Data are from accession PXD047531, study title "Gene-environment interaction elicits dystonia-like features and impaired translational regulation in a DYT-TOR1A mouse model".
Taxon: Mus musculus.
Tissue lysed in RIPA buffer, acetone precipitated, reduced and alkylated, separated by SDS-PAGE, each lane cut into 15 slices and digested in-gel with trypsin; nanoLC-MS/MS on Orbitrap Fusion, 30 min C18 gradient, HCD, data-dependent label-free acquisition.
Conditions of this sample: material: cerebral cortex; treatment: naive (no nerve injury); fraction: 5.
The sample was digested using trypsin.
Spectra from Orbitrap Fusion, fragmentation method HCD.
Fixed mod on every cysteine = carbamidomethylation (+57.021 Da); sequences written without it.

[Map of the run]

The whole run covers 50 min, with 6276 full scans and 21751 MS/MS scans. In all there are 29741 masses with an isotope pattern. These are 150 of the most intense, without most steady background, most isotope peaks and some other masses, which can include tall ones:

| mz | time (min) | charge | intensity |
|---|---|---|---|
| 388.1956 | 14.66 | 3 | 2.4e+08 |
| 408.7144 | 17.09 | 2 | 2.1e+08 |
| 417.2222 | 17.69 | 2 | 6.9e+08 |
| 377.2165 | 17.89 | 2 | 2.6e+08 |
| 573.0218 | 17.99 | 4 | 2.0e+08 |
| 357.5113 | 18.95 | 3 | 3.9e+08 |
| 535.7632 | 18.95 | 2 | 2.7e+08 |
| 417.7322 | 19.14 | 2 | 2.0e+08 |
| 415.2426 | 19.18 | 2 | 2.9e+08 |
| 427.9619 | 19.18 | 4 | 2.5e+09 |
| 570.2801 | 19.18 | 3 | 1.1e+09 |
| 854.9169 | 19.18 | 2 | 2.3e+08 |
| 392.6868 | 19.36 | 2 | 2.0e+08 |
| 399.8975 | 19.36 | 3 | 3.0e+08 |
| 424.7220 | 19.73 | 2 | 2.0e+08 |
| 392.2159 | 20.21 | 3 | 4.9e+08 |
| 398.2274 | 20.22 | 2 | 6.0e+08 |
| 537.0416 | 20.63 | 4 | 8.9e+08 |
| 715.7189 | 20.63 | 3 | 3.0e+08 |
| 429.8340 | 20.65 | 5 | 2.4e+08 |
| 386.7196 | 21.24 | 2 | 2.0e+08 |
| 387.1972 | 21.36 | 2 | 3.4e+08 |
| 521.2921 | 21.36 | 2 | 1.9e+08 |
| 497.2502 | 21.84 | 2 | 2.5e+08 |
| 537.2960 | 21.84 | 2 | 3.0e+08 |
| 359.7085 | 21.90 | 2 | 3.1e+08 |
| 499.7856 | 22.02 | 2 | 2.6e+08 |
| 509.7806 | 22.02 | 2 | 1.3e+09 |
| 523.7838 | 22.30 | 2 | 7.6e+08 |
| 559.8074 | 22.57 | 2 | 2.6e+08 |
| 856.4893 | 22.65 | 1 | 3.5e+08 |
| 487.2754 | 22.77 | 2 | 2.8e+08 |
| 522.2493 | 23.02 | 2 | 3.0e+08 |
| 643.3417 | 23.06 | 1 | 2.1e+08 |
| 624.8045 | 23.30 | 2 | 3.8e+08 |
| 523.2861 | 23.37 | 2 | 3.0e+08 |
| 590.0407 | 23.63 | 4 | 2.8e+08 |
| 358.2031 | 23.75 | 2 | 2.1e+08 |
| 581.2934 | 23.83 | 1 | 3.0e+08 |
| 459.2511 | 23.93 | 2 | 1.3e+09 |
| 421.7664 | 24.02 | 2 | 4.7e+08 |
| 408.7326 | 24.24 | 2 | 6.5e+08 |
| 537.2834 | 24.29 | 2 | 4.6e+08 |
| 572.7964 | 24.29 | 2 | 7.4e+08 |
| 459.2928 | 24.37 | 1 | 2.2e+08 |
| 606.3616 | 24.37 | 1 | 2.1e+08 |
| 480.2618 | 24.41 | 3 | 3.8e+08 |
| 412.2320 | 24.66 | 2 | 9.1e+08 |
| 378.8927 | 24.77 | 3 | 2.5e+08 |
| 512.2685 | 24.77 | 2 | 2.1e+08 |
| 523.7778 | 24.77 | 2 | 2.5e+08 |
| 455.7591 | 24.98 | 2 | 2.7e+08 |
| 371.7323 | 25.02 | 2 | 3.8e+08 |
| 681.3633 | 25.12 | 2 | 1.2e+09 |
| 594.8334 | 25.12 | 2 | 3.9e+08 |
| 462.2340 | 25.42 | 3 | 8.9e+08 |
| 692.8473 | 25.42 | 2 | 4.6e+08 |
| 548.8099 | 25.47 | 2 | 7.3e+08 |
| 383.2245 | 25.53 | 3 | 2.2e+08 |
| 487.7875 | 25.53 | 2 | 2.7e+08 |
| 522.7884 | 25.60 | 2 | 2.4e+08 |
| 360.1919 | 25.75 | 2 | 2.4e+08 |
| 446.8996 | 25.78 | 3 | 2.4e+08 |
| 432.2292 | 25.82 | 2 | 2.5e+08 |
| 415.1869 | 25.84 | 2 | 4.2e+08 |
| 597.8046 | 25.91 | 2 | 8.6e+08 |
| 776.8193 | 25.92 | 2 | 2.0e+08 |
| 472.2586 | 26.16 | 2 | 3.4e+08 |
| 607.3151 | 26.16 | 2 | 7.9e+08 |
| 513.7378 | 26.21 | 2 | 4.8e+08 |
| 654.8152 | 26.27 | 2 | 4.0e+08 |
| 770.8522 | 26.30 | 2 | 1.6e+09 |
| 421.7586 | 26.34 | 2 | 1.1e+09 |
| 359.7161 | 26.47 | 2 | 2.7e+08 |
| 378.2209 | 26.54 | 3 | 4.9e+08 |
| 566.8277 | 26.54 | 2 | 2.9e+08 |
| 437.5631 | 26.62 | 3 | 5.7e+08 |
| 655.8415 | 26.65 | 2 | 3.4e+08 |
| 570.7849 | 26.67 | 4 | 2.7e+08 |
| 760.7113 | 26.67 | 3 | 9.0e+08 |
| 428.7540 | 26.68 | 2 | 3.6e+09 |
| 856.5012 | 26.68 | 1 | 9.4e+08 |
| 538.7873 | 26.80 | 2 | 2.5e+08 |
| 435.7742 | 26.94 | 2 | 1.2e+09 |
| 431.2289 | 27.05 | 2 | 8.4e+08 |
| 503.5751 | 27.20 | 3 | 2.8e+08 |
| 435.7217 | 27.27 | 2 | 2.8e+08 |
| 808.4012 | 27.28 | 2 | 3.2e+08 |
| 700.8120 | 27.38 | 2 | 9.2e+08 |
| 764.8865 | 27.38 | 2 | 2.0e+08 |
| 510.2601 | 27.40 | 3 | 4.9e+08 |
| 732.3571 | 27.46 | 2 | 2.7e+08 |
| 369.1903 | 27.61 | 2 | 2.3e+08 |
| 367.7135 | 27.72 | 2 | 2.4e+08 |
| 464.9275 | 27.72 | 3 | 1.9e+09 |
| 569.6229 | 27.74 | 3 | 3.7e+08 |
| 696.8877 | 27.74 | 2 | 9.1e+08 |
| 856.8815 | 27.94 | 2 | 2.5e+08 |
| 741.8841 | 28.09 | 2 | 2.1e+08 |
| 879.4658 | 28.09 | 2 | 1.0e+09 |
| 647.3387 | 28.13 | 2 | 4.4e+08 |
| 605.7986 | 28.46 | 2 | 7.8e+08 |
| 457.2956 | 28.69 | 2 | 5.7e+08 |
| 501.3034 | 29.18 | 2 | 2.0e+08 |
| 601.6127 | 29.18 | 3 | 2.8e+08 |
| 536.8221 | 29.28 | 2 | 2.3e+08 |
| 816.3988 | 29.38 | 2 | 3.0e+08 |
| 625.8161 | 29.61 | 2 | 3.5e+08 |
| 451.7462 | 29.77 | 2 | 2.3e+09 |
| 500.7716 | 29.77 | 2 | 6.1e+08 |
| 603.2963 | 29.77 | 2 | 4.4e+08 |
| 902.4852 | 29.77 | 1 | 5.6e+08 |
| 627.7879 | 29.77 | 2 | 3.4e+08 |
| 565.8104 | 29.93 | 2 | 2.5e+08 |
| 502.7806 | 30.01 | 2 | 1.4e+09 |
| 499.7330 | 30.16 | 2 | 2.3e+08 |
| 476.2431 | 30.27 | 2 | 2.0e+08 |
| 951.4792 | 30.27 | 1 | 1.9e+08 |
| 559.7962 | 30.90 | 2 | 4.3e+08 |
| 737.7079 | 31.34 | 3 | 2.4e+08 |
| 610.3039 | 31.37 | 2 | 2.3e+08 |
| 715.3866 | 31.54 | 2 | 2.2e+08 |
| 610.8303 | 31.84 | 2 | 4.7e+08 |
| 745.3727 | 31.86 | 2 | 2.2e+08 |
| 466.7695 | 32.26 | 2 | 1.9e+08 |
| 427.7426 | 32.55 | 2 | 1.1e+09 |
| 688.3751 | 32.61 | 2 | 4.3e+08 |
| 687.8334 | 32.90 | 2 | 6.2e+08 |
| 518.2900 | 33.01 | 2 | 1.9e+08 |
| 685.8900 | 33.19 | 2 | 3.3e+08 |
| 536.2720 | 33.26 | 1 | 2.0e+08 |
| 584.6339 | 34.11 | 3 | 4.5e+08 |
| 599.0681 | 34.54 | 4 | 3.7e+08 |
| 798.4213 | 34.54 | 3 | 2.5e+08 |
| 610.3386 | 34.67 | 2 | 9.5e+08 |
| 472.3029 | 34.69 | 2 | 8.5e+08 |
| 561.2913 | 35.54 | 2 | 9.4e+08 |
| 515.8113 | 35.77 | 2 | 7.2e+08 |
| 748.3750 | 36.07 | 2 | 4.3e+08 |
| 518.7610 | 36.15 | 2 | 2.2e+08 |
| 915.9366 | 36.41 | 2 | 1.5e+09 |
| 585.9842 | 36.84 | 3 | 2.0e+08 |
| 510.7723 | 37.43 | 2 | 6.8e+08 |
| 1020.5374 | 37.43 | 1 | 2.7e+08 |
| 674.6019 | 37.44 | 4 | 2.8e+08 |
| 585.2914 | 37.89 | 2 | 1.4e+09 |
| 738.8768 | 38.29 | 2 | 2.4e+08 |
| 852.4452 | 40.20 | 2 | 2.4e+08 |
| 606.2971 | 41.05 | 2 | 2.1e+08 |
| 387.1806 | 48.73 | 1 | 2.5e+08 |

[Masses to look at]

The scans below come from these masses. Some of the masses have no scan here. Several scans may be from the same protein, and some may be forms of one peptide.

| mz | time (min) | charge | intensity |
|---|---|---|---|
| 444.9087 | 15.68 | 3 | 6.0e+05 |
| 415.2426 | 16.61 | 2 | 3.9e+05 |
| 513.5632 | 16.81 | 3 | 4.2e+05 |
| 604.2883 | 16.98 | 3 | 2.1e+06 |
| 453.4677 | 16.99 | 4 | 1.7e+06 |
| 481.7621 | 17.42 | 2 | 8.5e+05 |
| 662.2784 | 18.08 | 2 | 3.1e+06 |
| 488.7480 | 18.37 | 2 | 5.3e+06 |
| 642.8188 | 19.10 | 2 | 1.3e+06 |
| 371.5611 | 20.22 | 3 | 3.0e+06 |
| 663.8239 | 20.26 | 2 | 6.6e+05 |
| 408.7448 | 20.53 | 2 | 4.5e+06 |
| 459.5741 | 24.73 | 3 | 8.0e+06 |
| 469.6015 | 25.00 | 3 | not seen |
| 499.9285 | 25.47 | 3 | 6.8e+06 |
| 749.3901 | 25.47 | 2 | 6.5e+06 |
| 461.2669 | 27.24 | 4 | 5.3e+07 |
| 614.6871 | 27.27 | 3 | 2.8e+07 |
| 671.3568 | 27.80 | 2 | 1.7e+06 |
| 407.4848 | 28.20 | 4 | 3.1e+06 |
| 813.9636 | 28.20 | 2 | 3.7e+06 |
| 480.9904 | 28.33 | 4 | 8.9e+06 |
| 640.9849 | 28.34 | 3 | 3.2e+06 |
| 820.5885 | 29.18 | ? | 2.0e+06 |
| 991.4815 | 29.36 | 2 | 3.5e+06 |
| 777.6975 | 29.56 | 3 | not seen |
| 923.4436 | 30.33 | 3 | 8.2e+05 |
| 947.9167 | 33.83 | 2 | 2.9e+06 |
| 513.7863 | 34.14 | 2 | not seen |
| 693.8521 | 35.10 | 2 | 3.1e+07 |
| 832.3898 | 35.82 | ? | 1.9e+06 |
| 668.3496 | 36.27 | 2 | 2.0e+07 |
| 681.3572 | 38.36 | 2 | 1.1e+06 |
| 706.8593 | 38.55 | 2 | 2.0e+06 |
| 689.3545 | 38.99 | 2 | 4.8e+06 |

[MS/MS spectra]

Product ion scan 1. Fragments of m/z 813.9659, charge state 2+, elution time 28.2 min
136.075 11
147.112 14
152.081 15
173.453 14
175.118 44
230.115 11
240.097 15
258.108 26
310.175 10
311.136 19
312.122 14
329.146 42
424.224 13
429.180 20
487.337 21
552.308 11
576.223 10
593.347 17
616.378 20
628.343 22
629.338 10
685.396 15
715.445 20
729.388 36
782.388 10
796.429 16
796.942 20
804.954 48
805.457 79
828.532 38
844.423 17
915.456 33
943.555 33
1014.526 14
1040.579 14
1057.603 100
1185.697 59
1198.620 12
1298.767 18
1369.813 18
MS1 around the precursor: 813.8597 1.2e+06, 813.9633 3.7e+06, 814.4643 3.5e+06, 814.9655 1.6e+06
First choice: QEALKNDLVEALKR, very strong
Protein: Isoform 2 of F-actin-capping protein subunit beta (Capzb, P47757-2) (or a close relative)
Annotated peaks:
ion	m/z
y9+	1057.603
parent-NH3++	805.457
y10+	1185.697
parent-H2O++	804.954
y1+	175.118
b3+	329.146
y7+	828.532
y8+	943.555
b2+	258.108
y4+	487.337
y5+	616.378
y6+	715.445
b3-H2O+	311.136
y12+	1369.813
y11+	1298.767
y10++	593.347
b2-H2O+	240.097
y9-NH3+	1040.579
b3-NH3+	312.122
b4-H2O+	424.224
b5-H2O+	552.308
a2+	230.115

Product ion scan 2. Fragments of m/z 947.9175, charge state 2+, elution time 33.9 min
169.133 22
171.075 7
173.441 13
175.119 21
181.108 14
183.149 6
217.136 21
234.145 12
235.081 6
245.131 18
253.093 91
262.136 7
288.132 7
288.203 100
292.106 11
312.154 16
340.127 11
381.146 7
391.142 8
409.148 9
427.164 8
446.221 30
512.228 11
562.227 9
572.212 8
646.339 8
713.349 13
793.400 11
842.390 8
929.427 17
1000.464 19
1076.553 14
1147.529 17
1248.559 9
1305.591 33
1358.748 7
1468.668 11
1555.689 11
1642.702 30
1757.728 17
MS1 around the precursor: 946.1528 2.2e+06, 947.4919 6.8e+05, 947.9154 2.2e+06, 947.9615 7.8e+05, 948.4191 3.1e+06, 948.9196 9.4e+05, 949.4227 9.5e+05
First choice: HDSSYGTFASEFYDLR, very strong
Protein: DOMON domain-containing protein FRRS1L (Frrs1l, B1AXV0)
Annotated peaks:
ion	m/z
y2+	288.203
b2+	253.093
y11+	1305.591
y14+	1642.702
y1+	175.119
y8+	1000.464
y15+	1757.728
y7+	929.427
y9+	1147.529
y5+	713.349
y12+	1468.668
y13+	1555.689
b3+	340.127
b4-H2O+	409.148
y10+	1248.559
b5-H2O+	572.212
b4+	427.164
y6+	842.390
b2-H2O+	235.081

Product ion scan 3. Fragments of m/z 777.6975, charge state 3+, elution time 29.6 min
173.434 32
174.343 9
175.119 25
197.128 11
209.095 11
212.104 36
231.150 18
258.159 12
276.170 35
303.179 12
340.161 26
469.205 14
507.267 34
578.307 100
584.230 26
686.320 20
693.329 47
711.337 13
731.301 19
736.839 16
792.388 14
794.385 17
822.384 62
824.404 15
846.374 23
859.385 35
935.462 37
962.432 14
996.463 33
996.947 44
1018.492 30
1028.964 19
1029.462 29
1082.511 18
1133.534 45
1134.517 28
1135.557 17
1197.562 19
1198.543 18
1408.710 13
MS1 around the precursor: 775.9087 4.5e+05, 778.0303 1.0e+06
First choice: KFPNQEDFKDM[Oxidation]IEDAGFQR, very strong
Protein: 2-methoxy-6-polyprenyl-1,4-benzoquinol methylase, mitochondrial (Coq5, Q9CXI0)
Annotated peaks:
ion	m/z
y5+	578.307
y7+	822.384
y6+	693.329
y8+	935.462
PN internal	212.104
b7+	859.385
b2+	276.170
y4+	507.267
y9-CH4SO+	1018.492
PNQED internal	584.230
PNQ internal	340.161
y1+	175.119
PNQEDF internal	731.301
y9+	1082.511
y12++	736.839
PNQE internal	469.205
b2-H2O+	258.159
y2+	303.179

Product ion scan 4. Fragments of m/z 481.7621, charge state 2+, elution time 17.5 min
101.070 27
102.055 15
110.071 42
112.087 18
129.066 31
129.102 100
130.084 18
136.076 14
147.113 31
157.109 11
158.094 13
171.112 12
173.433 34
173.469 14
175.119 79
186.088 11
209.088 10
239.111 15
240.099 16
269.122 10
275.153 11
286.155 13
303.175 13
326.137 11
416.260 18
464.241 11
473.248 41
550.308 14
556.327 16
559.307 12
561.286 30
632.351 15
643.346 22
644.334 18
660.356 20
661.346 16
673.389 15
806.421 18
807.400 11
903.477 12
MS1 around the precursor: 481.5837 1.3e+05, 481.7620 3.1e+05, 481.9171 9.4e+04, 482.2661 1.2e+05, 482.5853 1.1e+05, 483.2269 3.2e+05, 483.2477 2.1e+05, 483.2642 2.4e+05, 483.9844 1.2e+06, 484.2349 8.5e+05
First choice: RYSPGVQR, very strong
Protein: Lectin, mannose-binding 2-like (Lman2l, D3Z4P2)
Annotated peaks:
ion	m/z
y1+	175.119
parent-NH3++	473.248
b5+	561.286
imm(Q)	101.070
y6+	643.346
b6+	660.356
y7+	806.421
imm(R-NH3)	112.087
y5+	556.327
imm(Y)	136.076
y2+	303.175
y1-NH3+	158.094
y2-NH3+	286.155
y1-H2O+	157.109

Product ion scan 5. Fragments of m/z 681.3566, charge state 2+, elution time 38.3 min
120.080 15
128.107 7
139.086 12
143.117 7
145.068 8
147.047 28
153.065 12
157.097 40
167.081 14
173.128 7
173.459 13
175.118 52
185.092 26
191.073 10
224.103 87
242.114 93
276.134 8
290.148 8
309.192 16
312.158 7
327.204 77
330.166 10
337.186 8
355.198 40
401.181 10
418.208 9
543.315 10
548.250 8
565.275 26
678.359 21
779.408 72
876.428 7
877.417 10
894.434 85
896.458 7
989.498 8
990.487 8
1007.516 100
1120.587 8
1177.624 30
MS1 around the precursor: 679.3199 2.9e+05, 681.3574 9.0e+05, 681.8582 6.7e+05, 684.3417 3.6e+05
First choice: [Delta:H(2)C(2)]-ASGIIDTLFQDR, strong
Protein: Clusterin (Clu, Q06890)
Annotated peaks:
ion	m/z
y8+	1007.516
b3+	242.114
b3-H2O+	224.103
y7+	894.434
a4+	327.204
y6+	779.408
y1+	175.118
b4+	355.198
a2+	157.097
y10+	1177.624
b2+	185.092
y4+	565.275
y5+	678.359
imm(F)	120.080
b2-H2O+	167.081
y3-NH3+	401.181
y7-NH3+	877.417
IDT internal	330.166
y3+	418.208
y8-H2O+	989.498
y4-NH3+	548.250
y8-NH3+	990.487
b4-H2O+	337.186
y2+	290.148
y9+	1120.587
FQ internal	276.134
IDT-H2O internal	312.158
y7-H2O+	876.428

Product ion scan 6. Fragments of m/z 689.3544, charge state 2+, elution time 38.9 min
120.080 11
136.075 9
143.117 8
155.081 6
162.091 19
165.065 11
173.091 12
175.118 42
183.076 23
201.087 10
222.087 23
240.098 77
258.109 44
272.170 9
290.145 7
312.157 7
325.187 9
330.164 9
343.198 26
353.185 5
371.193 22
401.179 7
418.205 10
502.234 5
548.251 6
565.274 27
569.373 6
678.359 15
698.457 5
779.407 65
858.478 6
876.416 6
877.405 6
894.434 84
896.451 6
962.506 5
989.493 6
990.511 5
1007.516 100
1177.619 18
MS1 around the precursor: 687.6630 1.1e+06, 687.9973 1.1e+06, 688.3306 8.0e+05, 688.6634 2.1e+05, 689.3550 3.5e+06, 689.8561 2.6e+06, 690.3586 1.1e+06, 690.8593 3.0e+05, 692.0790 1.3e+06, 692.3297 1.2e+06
Compared with scan 5, the neutral mass is about 16.00 Da heavier. Recurring here: scan 5's y2+, y3+, y4+, y5+, y6+, y7+, y8+ and y10+. Shifted by that mass: scan 5's b2+ to 201.087, b3+ to 258.109, b4+ to 371.193.
First choice: [Acetyl]-ASGIIDTLFQDR, strong
Protein: Clusterin (Clu, Q06890)
Annotated peaks:
ion	m/z
y8+	1007.516
y7+	894.434
b3-H2O+	240.098
y6+	779.407
b3+	258.109
y1+	175.118
y4+	565.274
a4+	343.198
b2-H2O+	183.076
b4+	371.193
y10+	1177.619
y5+	678.359
a2+	173.091
imm(F)	120.080
b2+	201.087
y3+	418.205
IDT internal	330.164
IDT-H2O internal	312.157
y3-NH3+	401.179
y2+	290.145
y7-H2O+	876.416
y7-NH3+	877.405
y4-NH3+	548.251
b4-H2O+	353.185

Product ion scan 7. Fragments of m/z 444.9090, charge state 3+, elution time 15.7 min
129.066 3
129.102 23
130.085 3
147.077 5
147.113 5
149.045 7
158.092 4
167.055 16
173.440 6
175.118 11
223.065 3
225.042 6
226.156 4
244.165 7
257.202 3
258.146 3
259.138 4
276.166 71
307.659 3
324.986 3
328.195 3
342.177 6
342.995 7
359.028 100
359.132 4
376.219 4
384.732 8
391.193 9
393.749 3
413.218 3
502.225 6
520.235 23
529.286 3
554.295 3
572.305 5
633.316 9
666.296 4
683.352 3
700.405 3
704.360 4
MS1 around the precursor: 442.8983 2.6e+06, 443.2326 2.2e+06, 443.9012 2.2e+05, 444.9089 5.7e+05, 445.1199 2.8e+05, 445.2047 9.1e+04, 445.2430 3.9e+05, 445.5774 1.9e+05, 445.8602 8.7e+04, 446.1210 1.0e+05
First choice: KKKEDALEDTR, very strong
Protein: Clusterin (Clu, Q06890)
Annotated peaks:
ion	m/z
y2+	276.166
b2++	129.102
y4+	520.235
y1+	175.118
y3+	391.193
y5+	633.316
y4-H2O+	502.225
y2-NH3+	259.138
y6+	704.360
y1-NH3+	158.092
KE internal	258.146

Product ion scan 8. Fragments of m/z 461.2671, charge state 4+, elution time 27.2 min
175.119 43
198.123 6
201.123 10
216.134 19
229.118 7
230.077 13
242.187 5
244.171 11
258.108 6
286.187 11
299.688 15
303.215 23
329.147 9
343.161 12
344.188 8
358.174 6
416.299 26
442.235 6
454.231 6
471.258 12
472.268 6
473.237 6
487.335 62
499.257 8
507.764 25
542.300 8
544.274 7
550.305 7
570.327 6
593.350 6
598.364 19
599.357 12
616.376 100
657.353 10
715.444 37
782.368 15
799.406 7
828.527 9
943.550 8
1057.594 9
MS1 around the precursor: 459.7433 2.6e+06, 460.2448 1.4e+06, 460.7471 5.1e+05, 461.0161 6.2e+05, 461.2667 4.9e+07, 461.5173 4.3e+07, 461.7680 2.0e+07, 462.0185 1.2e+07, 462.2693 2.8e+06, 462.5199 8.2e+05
Against scan 1, this peptide measures about 215.12 Da heavier. Shared peaks include that scan's y1+, y4+, y5+, y6+, y7+, y8+, y9+ and y10++. Moved by the same mass: that scan's b2+ to 473.237 (b4+ here), b3+ to 544.274 (b5+ here).
First choice: SKQEALKNDLVEALKR, very strong
Protein: Isoform 2 of F-actin-capping protein subunit beta (Capzb, P47757-2) (or a close relative)
Annotated peaks:
ion	m/z
y5+	616.376
y4+	487.335
y1+	175.119
y6+	715.444
y3+	416.299
b9++	507.764
y2+	303.215
b2+	216.134
y5-H2O+	598.364
y5-H2O++	299.688
ND internal	230.077
LKND internal	471.258
y5-NH3+	599.357
NDL internal	343.161
y2-NH3+	286.187
y4++	244.171
b6+	657.353
DL-CO internal	201.123
QEA internal	329.147
y9+	1057.594
y7+	828.527
b3+	344.188
b9-NH3++	499.257
y8+	943.550
b5+	544.274
DL internal	229.118
b2-H2O+	198.123
KND internal	358.174
QE internal	258.108
b4+	473.237
y10++	593.350
LK internal	242.187

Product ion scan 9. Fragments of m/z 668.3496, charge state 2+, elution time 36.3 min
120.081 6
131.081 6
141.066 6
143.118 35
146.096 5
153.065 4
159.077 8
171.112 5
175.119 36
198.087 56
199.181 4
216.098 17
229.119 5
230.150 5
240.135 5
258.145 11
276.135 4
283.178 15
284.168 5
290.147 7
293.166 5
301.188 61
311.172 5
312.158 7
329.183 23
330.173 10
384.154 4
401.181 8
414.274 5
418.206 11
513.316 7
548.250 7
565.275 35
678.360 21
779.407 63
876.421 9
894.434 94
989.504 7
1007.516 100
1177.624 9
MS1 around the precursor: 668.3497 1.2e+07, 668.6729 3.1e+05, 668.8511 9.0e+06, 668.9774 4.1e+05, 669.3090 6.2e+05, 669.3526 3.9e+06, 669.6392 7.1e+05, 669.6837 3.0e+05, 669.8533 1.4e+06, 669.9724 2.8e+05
Against scan 5, this peptide measures about 26.01 Da lighter. Shared peaks include that scan's y2+, y3+, y4+, y5+, y6+, y7+, y8+ and y10+. Shifted by that mass: that scan's b2+ to 159.077, b3+ to 216.098, b4+ to 329.183.
First choice: ASGIIDTLFQDR, very strong
Protein: Clusterin (Clu, Q06890)
Annotated peaks:
ion	m/z
y8+	1007.516
y7+	894.434
y6+	779.407
a4+	301.188
b3-H2O+	198.087
y1+	175.119
GI-CO internal	143.118
y4+	565.275
b4+	329.183
y5+	678.360
b3+	216.098
y3+	418.206
SGI internal	258.145
y10+	1177.624
y7-H2O+	876.421
y3-NH3+	401.181
b2+	159.077
y8-H2O+	989.504
y2+	290.147
y4-NH3+	548.250
b2-H2O+	141.066
imm(F)	120.081
a2+	131.081
GI internal	171.112
SGI-H2O internal	240.135
ID internal	229.119
b4-H2O+	311.172
FQ internal	276.135

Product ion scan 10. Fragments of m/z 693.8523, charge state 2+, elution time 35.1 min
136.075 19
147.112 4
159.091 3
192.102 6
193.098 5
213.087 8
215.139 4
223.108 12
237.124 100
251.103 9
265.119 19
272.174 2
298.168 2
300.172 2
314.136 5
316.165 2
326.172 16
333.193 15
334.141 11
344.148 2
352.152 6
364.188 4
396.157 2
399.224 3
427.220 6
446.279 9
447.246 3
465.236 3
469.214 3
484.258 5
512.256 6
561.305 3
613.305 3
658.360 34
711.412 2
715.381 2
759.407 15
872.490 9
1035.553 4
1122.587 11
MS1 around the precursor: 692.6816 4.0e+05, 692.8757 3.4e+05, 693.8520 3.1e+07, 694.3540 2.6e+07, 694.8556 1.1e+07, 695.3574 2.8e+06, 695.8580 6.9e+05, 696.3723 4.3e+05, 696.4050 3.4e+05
First choice: TYSYLTPDLWK, very strong
Protein: Small ribosomal subunit protein uS5 (Rps2, P25444)
Annotated peaks:
ion	m/z
a2+	237.124
y5+	658.360
imm(Y)	136.075
b2+	265.119
PDL internal	326.172
y6+	759.407
y2+	333.193
YS-CO internal	223.108
b3-H2O+	334.141
y9+	1122.587
y7+	872.490
YS internal	251.103
y3+	446.279
PD internal	213.087
b3+	352.152
LTPD internal	427.220
PDLW internal	512.256
TPD internal	314.136
y8+	1035.553
y1+	147.112
SYL internal	364.188
LT internal	215.139
imm(W)	159.091
SYLT internal	465.236
y4+	561.305
LW internal	300.172
LW-CO internal	272.174
y2-NH3+	316.165

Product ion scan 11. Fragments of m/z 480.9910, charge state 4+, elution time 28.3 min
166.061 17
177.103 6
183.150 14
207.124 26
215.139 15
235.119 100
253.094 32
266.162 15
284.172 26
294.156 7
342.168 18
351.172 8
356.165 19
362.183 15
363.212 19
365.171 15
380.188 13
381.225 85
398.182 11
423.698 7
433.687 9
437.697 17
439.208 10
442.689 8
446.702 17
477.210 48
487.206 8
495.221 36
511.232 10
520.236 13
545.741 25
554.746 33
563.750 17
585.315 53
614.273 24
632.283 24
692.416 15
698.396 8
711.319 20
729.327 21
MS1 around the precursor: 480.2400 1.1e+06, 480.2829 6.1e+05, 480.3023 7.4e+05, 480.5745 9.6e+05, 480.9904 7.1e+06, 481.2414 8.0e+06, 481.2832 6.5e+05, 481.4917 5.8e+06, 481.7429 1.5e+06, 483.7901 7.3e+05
First choice: ELHDPHYFSPIGFPHK, very strong
Protein: Clusterin (Clu, Q06890)
Annotated peaks:
ion	m/z
PH internal	235.119
y3+	381.225
y5+	585.315
b4-H2O+	477.210
b4+	495.221
b9-H2O++	554.746
HD internal	253.094
y2+	284.172
PH-CO internal	207.124
PHYFS internal	632.283
b6+	729.327
b6-H2O+	711.319
y3-H2O+	363.212
b6-H2O++	356.165
b7++	446.702
b7-H2O++	437.697
b9++	563.750
a2+	215.139
y2-H2O+	266.162
b6++	365.171
b3-H2O+	362.183
b3+	380.188
b8++	520.236
PHY internal	398.182
GFPH internal	439.208
b8-H2O++	511.232
HDPH internal	487.206
y6+	698.396

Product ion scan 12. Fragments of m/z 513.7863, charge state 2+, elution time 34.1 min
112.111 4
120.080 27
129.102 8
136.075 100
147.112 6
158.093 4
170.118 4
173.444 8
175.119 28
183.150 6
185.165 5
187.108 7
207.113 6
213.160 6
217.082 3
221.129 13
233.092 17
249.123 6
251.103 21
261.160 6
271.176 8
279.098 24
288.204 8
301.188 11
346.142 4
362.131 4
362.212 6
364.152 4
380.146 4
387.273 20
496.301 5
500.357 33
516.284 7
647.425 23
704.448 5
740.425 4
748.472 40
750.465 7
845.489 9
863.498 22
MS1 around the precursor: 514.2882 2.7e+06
First choice: YDTFLVIR, very strong
Protein: Lectin, mannose-binding 2-like (Lman2l, D3Z4P2)
Annotated peaks:
ion	m/z
imm(Y)	136.075
y6+	748.472
y4+	500.357
y1+	175.119
imm(F)	120.080
b2+	279.098
y5+	647.425
y7+	863.498
a2+	251.103
y3+	387.273
TF-CO internal	221.129
y7-H2O+	845.489
y2-NH3+	271.176
y2+	288.204
TF internal	249.123
LV internal	213.160
FL internal	261.160
LV-CO internal	185.165
DTF-H2O internal	346.142
DTF internal	364.152
y1-NH3+	158.093
b3-H2O+	362.131
b3+	380.146
DT internal	217.082

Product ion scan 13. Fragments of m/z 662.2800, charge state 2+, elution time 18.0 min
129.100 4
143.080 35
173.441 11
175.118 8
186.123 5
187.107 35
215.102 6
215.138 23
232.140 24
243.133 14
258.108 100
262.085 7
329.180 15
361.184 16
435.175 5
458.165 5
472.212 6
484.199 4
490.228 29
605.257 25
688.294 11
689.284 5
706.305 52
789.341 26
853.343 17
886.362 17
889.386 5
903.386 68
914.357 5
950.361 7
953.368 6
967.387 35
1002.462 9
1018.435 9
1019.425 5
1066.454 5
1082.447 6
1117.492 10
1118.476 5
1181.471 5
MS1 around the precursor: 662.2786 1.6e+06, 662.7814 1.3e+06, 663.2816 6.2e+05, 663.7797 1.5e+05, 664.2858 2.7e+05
First choice: AADVNM[Oxidation]TDEEGR, very strong
Protein: Acyl-CoA-binding domain-containing protein 6 (Acbd6, Q9D061)
Annotated peaks:
ion	m/z
b3+	258.108
y8-CH4SO+	903.386
y6+	706.305
b2+	143.080
DV-CO internal	187.107
y8+	967.387
y4+	490.228
y7-CH4SO+	789.341
y5+	605.257
y2+	232.140
y7+	853.343
y3+	361.184
y6-H2O+	688.294
y1+	175.118
NM[Oxidation] internal	262.085
y8-NH3+	950.361
DV internal	215.102
y4-H2O+	472.212
y6-NH3+	689.284
y10+	1181.471
y9+	1066.454
y8++	484.199

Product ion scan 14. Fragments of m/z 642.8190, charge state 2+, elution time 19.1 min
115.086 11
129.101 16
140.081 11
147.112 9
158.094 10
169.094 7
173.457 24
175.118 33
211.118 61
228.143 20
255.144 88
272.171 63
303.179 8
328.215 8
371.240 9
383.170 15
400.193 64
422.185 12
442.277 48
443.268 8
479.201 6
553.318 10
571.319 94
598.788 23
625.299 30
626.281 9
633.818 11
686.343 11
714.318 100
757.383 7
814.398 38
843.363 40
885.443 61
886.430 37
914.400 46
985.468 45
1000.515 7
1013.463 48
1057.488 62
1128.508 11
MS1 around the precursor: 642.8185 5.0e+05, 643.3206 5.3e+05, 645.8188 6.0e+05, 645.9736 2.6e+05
First choice: ARGDAGADEAVPR, very strong
Protein: DOMON domain-containing protein FRRS1L (Frrs1l, B1AXV0)
Annotated peaks:
ion	m/z
b8+	714.318
y5+	571.319
y2-NH3+	255.144
b4+	400.193
y2+	272.171
y11+	1057.488
b2-NH3+	211.118
y9+	885.443
y4+	442.277
b11+	1013.463
b10+	914.400
a11+	985.468
b9+	843.363
y8+	814.398
y1+	175.118
y12-NH3++	598.788
b2+	228.143
b4-NH3+	383.170
b9++	422.185
parent-H2O++	633.818
y6+	686.343
y1-NH3+	158.094
y3+	371.240
y7+	757.383

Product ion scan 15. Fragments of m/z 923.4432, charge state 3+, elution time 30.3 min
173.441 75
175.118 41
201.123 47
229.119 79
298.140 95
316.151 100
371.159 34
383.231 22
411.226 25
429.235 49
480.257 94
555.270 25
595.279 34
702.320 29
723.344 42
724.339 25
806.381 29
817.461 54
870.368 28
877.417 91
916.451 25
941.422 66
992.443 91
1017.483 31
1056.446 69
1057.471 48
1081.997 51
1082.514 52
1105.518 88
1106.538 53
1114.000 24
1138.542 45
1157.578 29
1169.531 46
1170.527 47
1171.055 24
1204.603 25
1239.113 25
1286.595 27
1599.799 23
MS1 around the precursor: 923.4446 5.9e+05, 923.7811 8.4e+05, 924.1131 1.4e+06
First choice: IDSLLESDRQQSQVLDAM[Oxidation]QDSFAR, very strong
Protein: Clusterin (Clu, Q06890)
Annotated peaks:
ion	m/z
b3+	316.151
y5++	298.140
y4+	480.257
y9-CH4SO+	992.443
y8-CH4SO+	877.417
b2+	229.119
y9+	1056.446
y8+	941.422
b4+	429.235
y20++	1170.527
a2+	201.123
y10+	1169.531
y20-CH4SO++	1138.542
y6+	723.344
y1+	175.118
y5+	595.279
y14++	806.381
b10+	1157.578
y7+	870.368
b4-H2O+	411.226
y11-CH4SO+	1204.603
y19++	1114.000
b14+	1599.799

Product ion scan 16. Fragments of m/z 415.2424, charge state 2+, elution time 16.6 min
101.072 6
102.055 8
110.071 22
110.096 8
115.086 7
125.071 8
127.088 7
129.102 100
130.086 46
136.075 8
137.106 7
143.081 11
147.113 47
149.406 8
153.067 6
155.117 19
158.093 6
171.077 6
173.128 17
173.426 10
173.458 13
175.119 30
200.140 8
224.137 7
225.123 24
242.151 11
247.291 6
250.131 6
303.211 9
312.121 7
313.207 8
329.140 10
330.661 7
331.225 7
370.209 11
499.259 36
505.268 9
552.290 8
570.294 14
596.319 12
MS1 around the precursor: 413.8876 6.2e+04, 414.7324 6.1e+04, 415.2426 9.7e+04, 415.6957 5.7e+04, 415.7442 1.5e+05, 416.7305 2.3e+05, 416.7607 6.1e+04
First choice: [Delta:H(2)C(2)]-SKQEALK, strong
Protein: Isoform 2 of F-actin-capping protein subunit beta (Capzb, P47757-2) (or a close relative)
Annotated peaks:
ion	m/z
y1-H2O+	129.102
y1+	147.113
y1-NH3+	130.086
b4+	499.259
b2-NH3+	225.123
b5+	570.294
b2+	242.151
b3+	370.209
imm(E)	102.055
b5-H2O+	552.290
b2-H2O+	224.137
b4++	250.131
imm(Q)	101.072

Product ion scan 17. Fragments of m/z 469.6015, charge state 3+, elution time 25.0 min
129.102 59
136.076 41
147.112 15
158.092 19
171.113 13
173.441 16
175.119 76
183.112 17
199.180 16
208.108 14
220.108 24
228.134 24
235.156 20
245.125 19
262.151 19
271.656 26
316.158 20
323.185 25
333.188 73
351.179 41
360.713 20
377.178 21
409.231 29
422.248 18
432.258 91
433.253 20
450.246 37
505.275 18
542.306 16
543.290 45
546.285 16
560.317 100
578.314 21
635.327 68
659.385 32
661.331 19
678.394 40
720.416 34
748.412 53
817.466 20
First choice: AAAHVQGLVQVASR, very strong
Protein: Acyl-CoA-binding domain-containing protein 6 (Acbd6, Q9D061)
Annotated peaks:
ion	m/z
y5+	560.317
y4+	432.258
y1+	175.119
y3+	333.188
b7+	635.327
b8+	748.412
y5-NH3+	543.290
b4+	351.179
b5+	450.246
a8+	720.416
y6+	659.385
y5-H2O++	271.656
a4+	323.185
VQ internal	228.134
y2-NH3+	245.125
y1-NH3+	158.092
y2+	262.151
y5-H2O+	542.306
GL internal	171.113

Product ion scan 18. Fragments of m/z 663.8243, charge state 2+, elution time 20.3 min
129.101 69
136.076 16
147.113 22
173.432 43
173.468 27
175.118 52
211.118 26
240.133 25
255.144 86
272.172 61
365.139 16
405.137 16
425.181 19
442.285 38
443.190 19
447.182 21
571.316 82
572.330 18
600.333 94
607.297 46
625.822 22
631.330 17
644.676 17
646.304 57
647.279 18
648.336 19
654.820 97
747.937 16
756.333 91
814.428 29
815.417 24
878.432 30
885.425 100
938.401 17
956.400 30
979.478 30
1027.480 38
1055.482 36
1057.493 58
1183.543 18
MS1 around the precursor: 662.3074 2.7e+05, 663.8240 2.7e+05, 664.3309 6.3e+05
Against scan 14, this peptide measures about 42.01 Da heavier. The peaks in common include that scan's y1+, y2+, y4+, y5+ and y11+. Shifted by that mass, divided by the ion's charge: that scan's b8+ to 756.333, b9++ to 443.190, b10+ to 956.400, b11+ to 1055.482.
First choice: [Acetyl]-ARGDAGADEAVPR, very strong
Protein: DOMON domain-containing protein FRRS1L (Frrs1l, B1AXV0)
Annotated peaks:
ion	m/z
parent-H2O++	654.820
b8+	756.333
y2-NH3+	255.144
y5+	571.316
y2+	272.172
y11+	1057.493
y1+	175.118
y12++	607.297
a11+	1027.480
y4+	442.285
b11+	1055.482
b10+	956.400
b9++	443.190
b4-NH3+	425.181
b10-H2O+	938.401

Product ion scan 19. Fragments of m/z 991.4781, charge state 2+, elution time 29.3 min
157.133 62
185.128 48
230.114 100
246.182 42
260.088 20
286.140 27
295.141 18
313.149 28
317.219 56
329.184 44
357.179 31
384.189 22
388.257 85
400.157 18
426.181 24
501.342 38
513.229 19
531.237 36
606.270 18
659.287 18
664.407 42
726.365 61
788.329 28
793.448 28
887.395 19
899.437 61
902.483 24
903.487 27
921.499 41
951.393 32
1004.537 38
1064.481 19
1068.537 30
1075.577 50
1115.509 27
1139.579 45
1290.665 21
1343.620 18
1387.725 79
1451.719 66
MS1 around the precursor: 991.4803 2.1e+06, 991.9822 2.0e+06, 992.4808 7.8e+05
First choice: ALGDSSPSQAM[Oxidation]QEYIAAVK, very strong
Protein: Acyl-CoA-binding domain-containing protein 6 (Acbd6, Q9D061)
Annotated peaks:
ion	m/z
y4+	388.257
y13-CH4SO+	1387.725
y13+	1451.719
a2+	157.133
y13++	726.365
y3+	317.219
y10-CH4SO+	1075.577
b2+	185.128
y10+	1139.579
a4+	329.184
y2+	246.182
y6+	664.407
y8+	921.499
y9-CH4SO+	1004.537
y5+	501.342
b6+	531.237
b4+	357.179
y9+	1068.537
y7+	793.448
PSQ internal	313.149
LGD internal	286.140
y8-H2O+	903.487
PSQA internal	384.189
y12-CH4SO+	1290.665
GDS internal	260.088
b6-H2O+	513.229
PSQAM[Oxidation]Q internal	659.287
PSQ-H2O internal	295.141

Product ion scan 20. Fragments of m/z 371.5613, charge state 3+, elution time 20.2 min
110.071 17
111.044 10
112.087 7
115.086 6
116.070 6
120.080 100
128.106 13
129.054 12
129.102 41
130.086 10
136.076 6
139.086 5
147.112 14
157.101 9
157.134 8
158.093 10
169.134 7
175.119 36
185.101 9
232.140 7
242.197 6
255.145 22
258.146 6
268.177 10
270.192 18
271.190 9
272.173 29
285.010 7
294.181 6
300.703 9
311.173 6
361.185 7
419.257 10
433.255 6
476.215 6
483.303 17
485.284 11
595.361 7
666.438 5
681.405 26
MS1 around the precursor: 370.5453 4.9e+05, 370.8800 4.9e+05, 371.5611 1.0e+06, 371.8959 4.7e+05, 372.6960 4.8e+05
First choice: FKRPVNVPR, very strong
Protein: DOMON domain-containing protein FRRS1L (Frrs1l, B1AXV0)
Annotated peaks:
ion	m/z
imm(F)	120.080
y1+	175.119
y2+	272.173
y6+	681.405
y2-NH3+	255.145
y8++	483.303
y4+	485.284
y7++	419.257
y1-NH3+	158.093
imm(R-NH3)	112.087
PVN internal	311.173

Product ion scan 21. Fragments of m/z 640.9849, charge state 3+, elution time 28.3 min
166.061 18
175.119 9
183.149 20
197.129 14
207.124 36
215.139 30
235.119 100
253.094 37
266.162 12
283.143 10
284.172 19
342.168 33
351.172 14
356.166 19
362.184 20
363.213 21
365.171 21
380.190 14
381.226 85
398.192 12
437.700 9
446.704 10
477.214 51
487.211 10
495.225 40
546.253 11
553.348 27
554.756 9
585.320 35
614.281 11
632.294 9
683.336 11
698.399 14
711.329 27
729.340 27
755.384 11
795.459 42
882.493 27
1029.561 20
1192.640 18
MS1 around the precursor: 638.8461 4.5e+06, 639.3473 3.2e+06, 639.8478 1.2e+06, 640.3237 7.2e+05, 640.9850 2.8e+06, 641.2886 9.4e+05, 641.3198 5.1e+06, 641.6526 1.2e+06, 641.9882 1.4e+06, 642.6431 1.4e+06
Same neutral mass as scan 11, in a different charge state and at about the same time. Recurring here: that scan's b4+, b6+, b6++, b7++, y2+, y3+, y5+ and y6+.
First choice: ELHDPHYFSPIGFPHK, very strong
Protein: Clusterin (Clu, Q06890)
Annotated peaks:
ion	m/z
PH internal	235.119
y3+	381.226
b4-H2O+	477.214
y7+	795.459
b4+	495.225
HD internal	253.094
PH-CO internal	207.124
y5+	585.320
a2+	215.139
b6-H2O+	711.329
b6+	729.340
y8+	882.493
b6++	365.171
y9+	1029.561
b3-H2O+	362.184
y2+	284.172
b6-H2O++	356.166
y10+	1192.640
b3+	380.190
y6+	698.399
y2-H2O+	266.162
b7++	446.704
HDPH internal	487.211
b9-H2O++	554.756
b7-H2O++	437.700

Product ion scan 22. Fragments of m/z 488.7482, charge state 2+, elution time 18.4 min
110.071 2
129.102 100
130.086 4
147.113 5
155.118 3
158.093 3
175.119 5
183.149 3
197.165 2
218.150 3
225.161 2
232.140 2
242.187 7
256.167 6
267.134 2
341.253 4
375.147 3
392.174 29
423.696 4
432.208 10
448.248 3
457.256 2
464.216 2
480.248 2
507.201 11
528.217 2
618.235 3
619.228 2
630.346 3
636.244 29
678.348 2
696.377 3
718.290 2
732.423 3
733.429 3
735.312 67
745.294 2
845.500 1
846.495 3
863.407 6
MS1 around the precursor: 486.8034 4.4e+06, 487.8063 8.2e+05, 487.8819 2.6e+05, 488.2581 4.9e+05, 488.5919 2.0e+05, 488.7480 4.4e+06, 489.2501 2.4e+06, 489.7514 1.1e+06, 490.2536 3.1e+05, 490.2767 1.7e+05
First choice: IKVEDCGR, very strong
Protein: DOMON domain-containing protein FRRS1L (Frrs1l, B1AXV0)
Annotated peaks:
ion	m/z
y6+	735.312
y5+	636.244
y3+	392.174
y4+	507.201
y7++	432.208
b2+	242.187
y7+	863.407
y1+	175.119
y7-NH3++	423.696
b3+	341.253
y3-NH3+	375.147
y5-H2O+	618.235
y1-NH3+	158.093
y6-NH3+	718.290
b2-NH3+	225.161
y2+	232.140

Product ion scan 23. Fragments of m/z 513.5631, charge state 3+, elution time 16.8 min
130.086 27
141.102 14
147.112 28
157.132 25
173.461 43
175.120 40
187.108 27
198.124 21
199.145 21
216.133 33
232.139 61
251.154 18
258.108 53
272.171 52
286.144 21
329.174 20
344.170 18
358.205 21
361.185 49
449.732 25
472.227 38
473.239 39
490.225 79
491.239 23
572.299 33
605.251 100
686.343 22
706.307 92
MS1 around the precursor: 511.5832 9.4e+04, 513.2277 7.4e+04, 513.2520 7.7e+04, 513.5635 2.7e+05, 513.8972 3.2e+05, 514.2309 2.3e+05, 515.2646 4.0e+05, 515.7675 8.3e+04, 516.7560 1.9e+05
Against scan 13, the neutral mass is about 215.12 Da heavier. Shared peaks include scan 13's y1+, y2+, y3+, y4+, y5+ and y6+. Shifted by that mass: that scan's b2+ to 358.205 (b4+ here), b3+ to 473.239 (b5+ here).
First choice: SKAADVNM[Oxidation]TDEEGR, very strong
Protein: Acyl-CoA-binding domain-containing protein 6 (Acbd6, Q9D061)
Annotated peaks:
ion	m/z
y5+	605.251
y6+	706.307
y4+	490.225
y2+	232.139
AAD internal	258.108
y3+	361.185
y1+	175.120
b5+	473.239
b6+	572.299
b2+	216.133
b7+	686.343
b2-H2O+	198.124
b4+	358.205

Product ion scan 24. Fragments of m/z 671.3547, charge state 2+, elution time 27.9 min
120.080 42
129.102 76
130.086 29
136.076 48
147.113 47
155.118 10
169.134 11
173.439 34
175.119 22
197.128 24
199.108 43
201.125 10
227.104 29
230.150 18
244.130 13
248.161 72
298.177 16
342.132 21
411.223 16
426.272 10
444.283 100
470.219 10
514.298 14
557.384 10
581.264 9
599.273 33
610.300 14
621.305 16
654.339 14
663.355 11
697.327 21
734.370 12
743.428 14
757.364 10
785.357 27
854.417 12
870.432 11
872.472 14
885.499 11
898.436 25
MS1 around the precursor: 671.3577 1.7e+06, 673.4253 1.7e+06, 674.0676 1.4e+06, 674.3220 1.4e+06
First choice: [Delta:H(2)C(2)]-AEDKEWIPVTK, strong
Protein: Small ribosomal subunit protein uS5 (Rps2, P25444)
Annotated peaks:
ion	m/z
y4+	444.283
y1-H2O+	129.102
y2+	248.161
y1+	147.113
a2+	199.108
b5+	599.273
b2+	227.104
y1-NH3+	130.086
b6+	785.357
b7+	898.436
PV internal	197.128
b3+	342.132
y2-H2O+	230.150
PVT internal	298.177
y7+	872.472
DK internal	244.130
PV-CO internal	169.134
b4+	470.219
y4-H2O+	426.272
VT internal	201.125
b5-H2O+	581.264

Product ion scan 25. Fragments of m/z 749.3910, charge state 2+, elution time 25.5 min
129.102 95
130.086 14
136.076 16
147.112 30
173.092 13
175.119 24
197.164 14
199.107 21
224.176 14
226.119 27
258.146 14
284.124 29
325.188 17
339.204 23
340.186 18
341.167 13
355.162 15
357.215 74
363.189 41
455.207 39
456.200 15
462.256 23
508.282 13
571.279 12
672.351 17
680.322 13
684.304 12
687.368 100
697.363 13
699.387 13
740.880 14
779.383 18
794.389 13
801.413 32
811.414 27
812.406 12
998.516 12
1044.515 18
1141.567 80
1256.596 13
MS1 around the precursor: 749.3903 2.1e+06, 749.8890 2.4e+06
First choice: KLDPGWNPQVSEK, very strong
Protein: Acyl-CoA-binding domain-containing protein 6 (Acbd6, Q9D061)
Annotated peaks:
ion	m/z
y6+	687.368
y1-H2O+	129.102
y10+	1141.567
b3+	357.215
y3+	363.189
PGWN internal	455.207
y7+	801.413
y1+	147.112
PQ internal	226.119
b7+	811.414
y4+	462.256
b3-H2O+	339.204
b3-NH3+	340.186
y9+	1044.515
PQV internal	325.188
parent-NH3++	740.880
y1-NH3+	130.086
y2-H2O+	258.146
b2-H2O+	224.176
y11+	1256.596
b6+	697.363
PGWNPQ internal	680.322
b7-NH3+	794.389

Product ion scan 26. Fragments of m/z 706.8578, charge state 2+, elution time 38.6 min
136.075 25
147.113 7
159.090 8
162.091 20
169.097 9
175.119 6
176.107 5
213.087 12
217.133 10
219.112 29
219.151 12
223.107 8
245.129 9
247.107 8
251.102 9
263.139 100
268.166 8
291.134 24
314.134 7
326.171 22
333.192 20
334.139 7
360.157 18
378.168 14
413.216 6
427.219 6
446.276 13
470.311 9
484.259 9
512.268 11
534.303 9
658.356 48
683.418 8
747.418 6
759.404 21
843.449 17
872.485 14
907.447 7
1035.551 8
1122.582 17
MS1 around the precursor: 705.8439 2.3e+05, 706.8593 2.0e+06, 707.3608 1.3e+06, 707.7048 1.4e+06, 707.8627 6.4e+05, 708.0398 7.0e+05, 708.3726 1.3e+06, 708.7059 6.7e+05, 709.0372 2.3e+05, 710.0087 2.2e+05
Compared with scan 10, the neutral mass is about 26.01 Da heavier. Shared peaks include that scan's y1+, y2+, y3+, y5+, y6+, y7+, y8+ and y9+. Shifted by that mass: scan 10's b2+ to 291.134, b3+ to 378.168.
First choice: [Delta:H(2)C(2)]-TYSYLTPDLWK, moderate
Protein: Small ribosomal subunit protein uS5 (Rps2, P25444), if the peptide is right
Annotated peaks:
ion	m/z
a2+	263.139
y5+	658.356
imm(Y)	136.075
b2+	291.134
PDL internal	326.171
y6+	759.404
y2+	333.192
b3-H2O+	360.157
y9+	1122.582
y7+	872.485
b3+	378.168
y3+	446.276
PD internal	213.087
YS internal	251.102
y8+	1035.551
imm(W)	159.090
YS-CO internal	223.107
y1+	147.113
TPD internal	314.134
LTPD internal	427.219

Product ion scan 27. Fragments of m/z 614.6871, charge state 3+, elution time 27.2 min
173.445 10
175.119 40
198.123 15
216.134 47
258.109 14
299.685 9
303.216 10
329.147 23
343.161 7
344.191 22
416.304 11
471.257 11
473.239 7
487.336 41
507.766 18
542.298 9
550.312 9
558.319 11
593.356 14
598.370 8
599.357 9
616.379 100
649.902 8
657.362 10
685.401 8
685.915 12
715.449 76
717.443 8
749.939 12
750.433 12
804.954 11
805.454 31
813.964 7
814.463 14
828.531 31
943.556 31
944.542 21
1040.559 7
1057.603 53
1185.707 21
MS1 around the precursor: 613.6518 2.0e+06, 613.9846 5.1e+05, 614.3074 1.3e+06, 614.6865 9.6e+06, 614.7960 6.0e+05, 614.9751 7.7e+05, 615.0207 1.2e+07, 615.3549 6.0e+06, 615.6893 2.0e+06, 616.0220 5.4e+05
Same neutral mass as scan 8, at another charge and at about the same time. Recurring here: that scan's y3+, y4+, y5+, y6+, y7+, y8+, y9+ and y10++.
First choice: SKQEALKNDLVEALKR, very strong
Protein: Isoform 2 of F-actin-capping protein subunit beta (Capzb, P47757-2) (or a close relative)
Annotated peaks:
ion	m/z
y5+	616.379
y6+	715.449
y9+	1057.603
b2+	216.134
y4+	487.336
y1+	175.119
y14-NH3++	805.454
y7+	828.531
y8+	943.556
QEA internal	329.147
b3+	344.191
y10+	1185.707
b9++	507.766
b2-H2O+	198.123
y10++	593.356
QE internal	258.109
y14++ isotope	814.463
y13++	749.939
y14-H2O++	804.954
y3+	416.304
LKND internal	471.257
b6+	657.362
y2+	303.216
y5-H2O++	299.685
y5-NH3+	599.357
y5-H2O+	598.370
y11++	649.902
y12++	685.401
b4+	473.239
y14++	813.964
NDL internal	343.161
y9-NH3+	1040.559

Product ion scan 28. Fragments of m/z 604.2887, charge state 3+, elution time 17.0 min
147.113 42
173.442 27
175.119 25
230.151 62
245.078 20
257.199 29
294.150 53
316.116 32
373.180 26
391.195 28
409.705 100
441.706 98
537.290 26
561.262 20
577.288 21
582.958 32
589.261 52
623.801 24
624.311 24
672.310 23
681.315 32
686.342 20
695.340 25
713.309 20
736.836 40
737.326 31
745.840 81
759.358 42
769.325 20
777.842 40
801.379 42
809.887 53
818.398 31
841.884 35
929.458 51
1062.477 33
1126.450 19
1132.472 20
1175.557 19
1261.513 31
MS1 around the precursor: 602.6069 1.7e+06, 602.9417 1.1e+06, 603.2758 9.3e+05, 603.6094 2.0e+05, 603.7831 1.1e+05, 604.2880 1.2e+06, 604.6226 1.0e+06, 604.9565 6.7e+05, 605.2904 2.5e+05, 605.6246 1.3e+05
First choice: KKEDALEDTRDSEM[Oxidation]K, very strong
Protein: Clusterin (Clu, Q06890)
Annotated peaks:
ion	m/z
y7-CH4SO++	409.705
y7++	441.706
y13-CH4SO++	745.840
y2-CH4SO+	230.151
y14-CH4SO++	809.887
y2+	294.150
b8+	929.458
y1+	147.113
b13++	759.358
y13++	777.842
y14++	841.884
y9-CH4SO+	1062.477
y12-CH4SO++	681.315
parent-CH4SO+++	582.958
EDA internal	316.116
y7-CH4SO+	818.398
b2+	257.199
y12++	713.309
y13-NH3++	769.325
y9+	1126.450
y10-CH4SO+	1175.557

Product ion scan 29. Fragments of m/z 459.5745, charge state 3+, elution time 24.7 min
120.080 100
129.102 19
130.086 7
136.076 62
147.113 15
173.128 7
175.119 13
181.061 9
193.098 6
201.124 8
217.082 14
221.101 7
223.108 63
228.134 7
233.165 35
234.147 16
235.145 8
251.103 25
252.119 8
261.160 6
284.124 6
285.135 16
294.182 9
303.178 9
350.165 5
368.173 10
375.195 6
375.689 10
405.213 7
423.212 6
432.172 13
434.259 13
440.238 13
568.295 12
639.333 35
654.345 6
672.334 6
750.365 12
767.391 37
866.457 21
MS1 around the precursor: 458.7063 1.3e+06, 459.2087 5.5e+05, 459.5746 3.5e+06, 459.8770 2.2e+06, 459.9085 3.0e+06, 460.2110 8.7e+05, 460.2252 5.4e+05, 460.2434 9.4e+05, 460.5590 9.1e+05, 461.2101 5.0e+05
First choice: FLSYVQAQHQR, very strong
Protein: 2-methoxy-6-polyprenyl-1,4-benzoquinol methylase, mitochondrial (Coq5, Q9CXI0)
Annotated peaks:
ion	m/z
imm(F)	120.080
SY-CO internal	223.108
imm(Y)	136.076
y6+	767.391
a2+	233.165
y5+	639.333
SY internal	251.103
y7+	866.457
y1+	175.119
y3+	440.238
y4+	568.295
y6-NH3+	750.365
y6-NH3++	375.689
y2+	303.178
LS internal	201.124
LS-CO internal	173.128
VQ internal	228.134
y3-NH3+	423.212
b2+	261.160

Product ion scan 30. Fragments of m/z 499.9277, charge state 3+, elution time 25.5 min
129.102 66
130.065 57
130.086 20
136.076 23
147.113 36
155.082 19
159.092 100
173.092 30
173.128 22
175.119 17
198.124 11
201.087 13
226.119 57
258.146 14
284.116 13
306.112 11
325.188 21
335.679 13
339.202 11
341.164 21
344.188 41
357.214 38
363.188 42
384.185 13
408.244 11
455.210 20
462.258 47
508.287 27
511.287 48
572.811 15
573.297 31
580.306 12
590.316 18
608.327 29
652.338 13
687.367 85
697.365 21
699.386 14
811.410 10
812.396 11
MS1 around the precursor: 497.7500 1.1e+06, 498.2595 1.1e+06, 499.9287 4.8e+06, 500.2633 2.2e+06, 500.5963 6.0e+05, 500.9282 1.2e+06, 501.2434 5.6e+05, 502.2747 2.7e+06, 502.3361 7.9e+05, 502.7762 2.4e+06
Same neutral mass as scan 25, at another charge and at about the same time. Shared peaks include that scan's b3+, b6+, b7+, y1+, y3+, y4+ and y6+.
First choice: KLDPGWNPQVSEK, very strong
Protein: Acyl-CoA-binding domain-containing protein 6 (Acbd6, Q9D061)
Annotated peaks:
ion	m/z
imm(W)	159.092
y6+	687.367
y1-H2O+	129.102
PQ internal	226.119
b5+	511.287
y4+	462.258
y3+	363.188
y6++	344.188
b3+	357.214
y1+	147.113
y3-H2O++	173.092
PGW internal	341.164
PQV internal	325.188
b6+	697.365
y1-NH3+	130.086
PG internal	155.082
y5+	590.316
y2-H2O+	258.146
PQ-CO internal	198.124
b3-H2O+	339.202
b7+	811.410

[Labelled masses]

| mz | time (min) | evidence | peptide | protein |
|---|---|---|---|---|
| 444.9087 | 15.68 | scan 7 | KKKEDALEDTR | Clu |
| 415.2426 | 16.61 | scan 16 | [Delta:H(2)C(2)]-SKQEALK | Capzb (or a close relative) |
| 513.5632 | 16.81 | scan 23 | SKAADVNM[Oxidation]TDEEGR | Acbd6 |
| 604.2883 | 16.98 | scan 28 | KKEDALEDTRDSEM[Oxidation]K | Clu |
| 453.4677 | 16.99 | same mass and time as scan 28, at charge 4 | KKEDALEDTRDSEM[Oxidation]K | Clu |
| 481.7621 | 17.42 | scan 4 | RYSPGVQR | Lman2l |
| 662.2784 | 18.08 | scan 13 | AADVNM[Oxidation]TDEEGR | Acbd6 |
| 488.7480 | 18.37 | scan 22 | IKVEDCGR | Frrs1l |
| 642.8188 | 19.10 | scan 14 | ARGDAGADEAVPR | Frrs1l |
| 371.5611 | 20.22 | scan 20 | FKRPVNVPR | Frrs1l |
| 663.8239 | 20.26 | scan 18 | [Acetyl]-ARGDAGADEAVPR | Frrs1l |
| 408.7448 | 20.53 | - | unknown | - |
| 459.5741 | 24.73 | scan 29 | FLSYVQAQHQR | Coq5 |
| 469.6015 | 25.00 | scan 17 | AAAHVQGLVQVASR | Acbd6 |
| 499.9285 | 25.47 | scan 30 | KLDPGWNPQVSEK | Acbd6 |
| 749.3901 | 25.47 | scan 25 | KLDPGWNPQVSEK | Acbd6 |
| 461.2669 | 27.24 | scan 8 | SKQEALKNDLVEALKR | Capzb (or a close relative) |
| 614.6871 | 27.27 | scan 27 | SKQEALKNDLVEALKR | Capzb (or a close relative) |
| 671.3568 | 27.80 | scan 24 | [Delta:H(2)C(2)]-AEDKEWIPVTK | Rps2 |
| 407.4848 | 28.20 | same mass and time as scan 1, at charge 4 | QEALKNDLVEALKR | Capzb (or a close relative) |
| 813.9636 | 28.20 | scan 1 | QEALKNDLVEALKR | Capzb (or a close relative) |
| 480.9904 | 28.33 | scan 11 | ELHDPHYFSPIGFPHK | Clu |
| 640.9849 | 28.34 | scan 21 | ELHDPHYFSPIGFPHK | Clu |
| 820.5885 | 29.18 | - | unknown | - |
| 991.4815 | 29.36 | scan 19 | ALGDSSPSQAM[Oxidation]QEYIAAVK | Acbd6 |
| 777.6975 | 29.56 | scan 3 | KFPNQEDFKDM[Oxidation]IEDAGFQR | Coq5 |
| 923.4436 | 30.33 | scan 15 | IDSLLESDRQQSQVLDAM[Oxidation]QDSFAR | Clu |
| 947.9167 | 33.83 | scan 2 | HDSSYGTFASEFYDLR | Frrs1l |
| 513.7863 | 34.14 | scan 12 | YDTFLVIR | Lman2l |
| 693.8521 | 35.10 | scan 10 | TYSYLTPDLWK | Rps2 |
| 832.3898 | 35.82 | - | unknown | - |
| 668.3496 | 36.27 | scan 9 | ASGIIDTLFQDR | Clu |
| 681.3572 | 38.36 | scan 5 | [Delta:H(2)C(2)]-ASGIIDTLFQDR | Clu |
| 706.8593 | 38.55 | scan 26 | [Delta:H(2)C(2)]-TYSYLTPDLWK (uncertain) | Rps2, if the peptide is right |
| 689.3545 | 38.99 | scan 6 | [Acetyl]-ASGIIDTLFQDR | Clu |

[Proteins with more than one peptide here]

- Scans 1, 8, 16 and 27: 3 peptides of Isoform 2 of F-actin-capping protein subunit beta (Capzb, P47757-2). These scans cover residues 253-268 of its 272 residues. Each could also come from a close relative.
- Scans 2, 14, 18, 20 and 22: 4 peptides of DOMON domain-containing protein FRRS1L (Frrs1l, B1AXV0). These scans cover residues 46-74, 95-102 and 206-214 of its 293 residues.
- Scans 3 and 29: 2 peptides of 2-methoxy-6-polyprenyl-1,4-benzoquinol methylase, mitochondrial (Coq5, Q9CXI0). These scans cover residues 124-134 and 290-308 of its 327 residues.
- Scans 4 and 12: 2 peptides of Lectin, mannose-binding 2-like (Lman2l, D3Z4P2). These scans cover residues 173-180 and 219-226 of its 358 residues.
- Scans 5, 6, 7, 9, 11, 15, 21 and 28: 5 peptides of Clusterin (Clu, Q06890). These scans cover residues 78-93, 158-193 and 198-213 of its 448 residues.
- Scans 10 and 24: 2 peptides of Small ribosomal subunit protein uS5 (Rps2, P25444). These scans cover residues 55-65 and 247-257 of its 293 residues. Scan 26 may belong here too.
- Scans 13, 17, 19, 23, 25 and 30: 5 peptides of Acyl-CoA-binding domain-containing protein 6 (Acbd6, Q9D061). These scans cover residues 49-62, 101-132 and 180-193 of its 282 residues.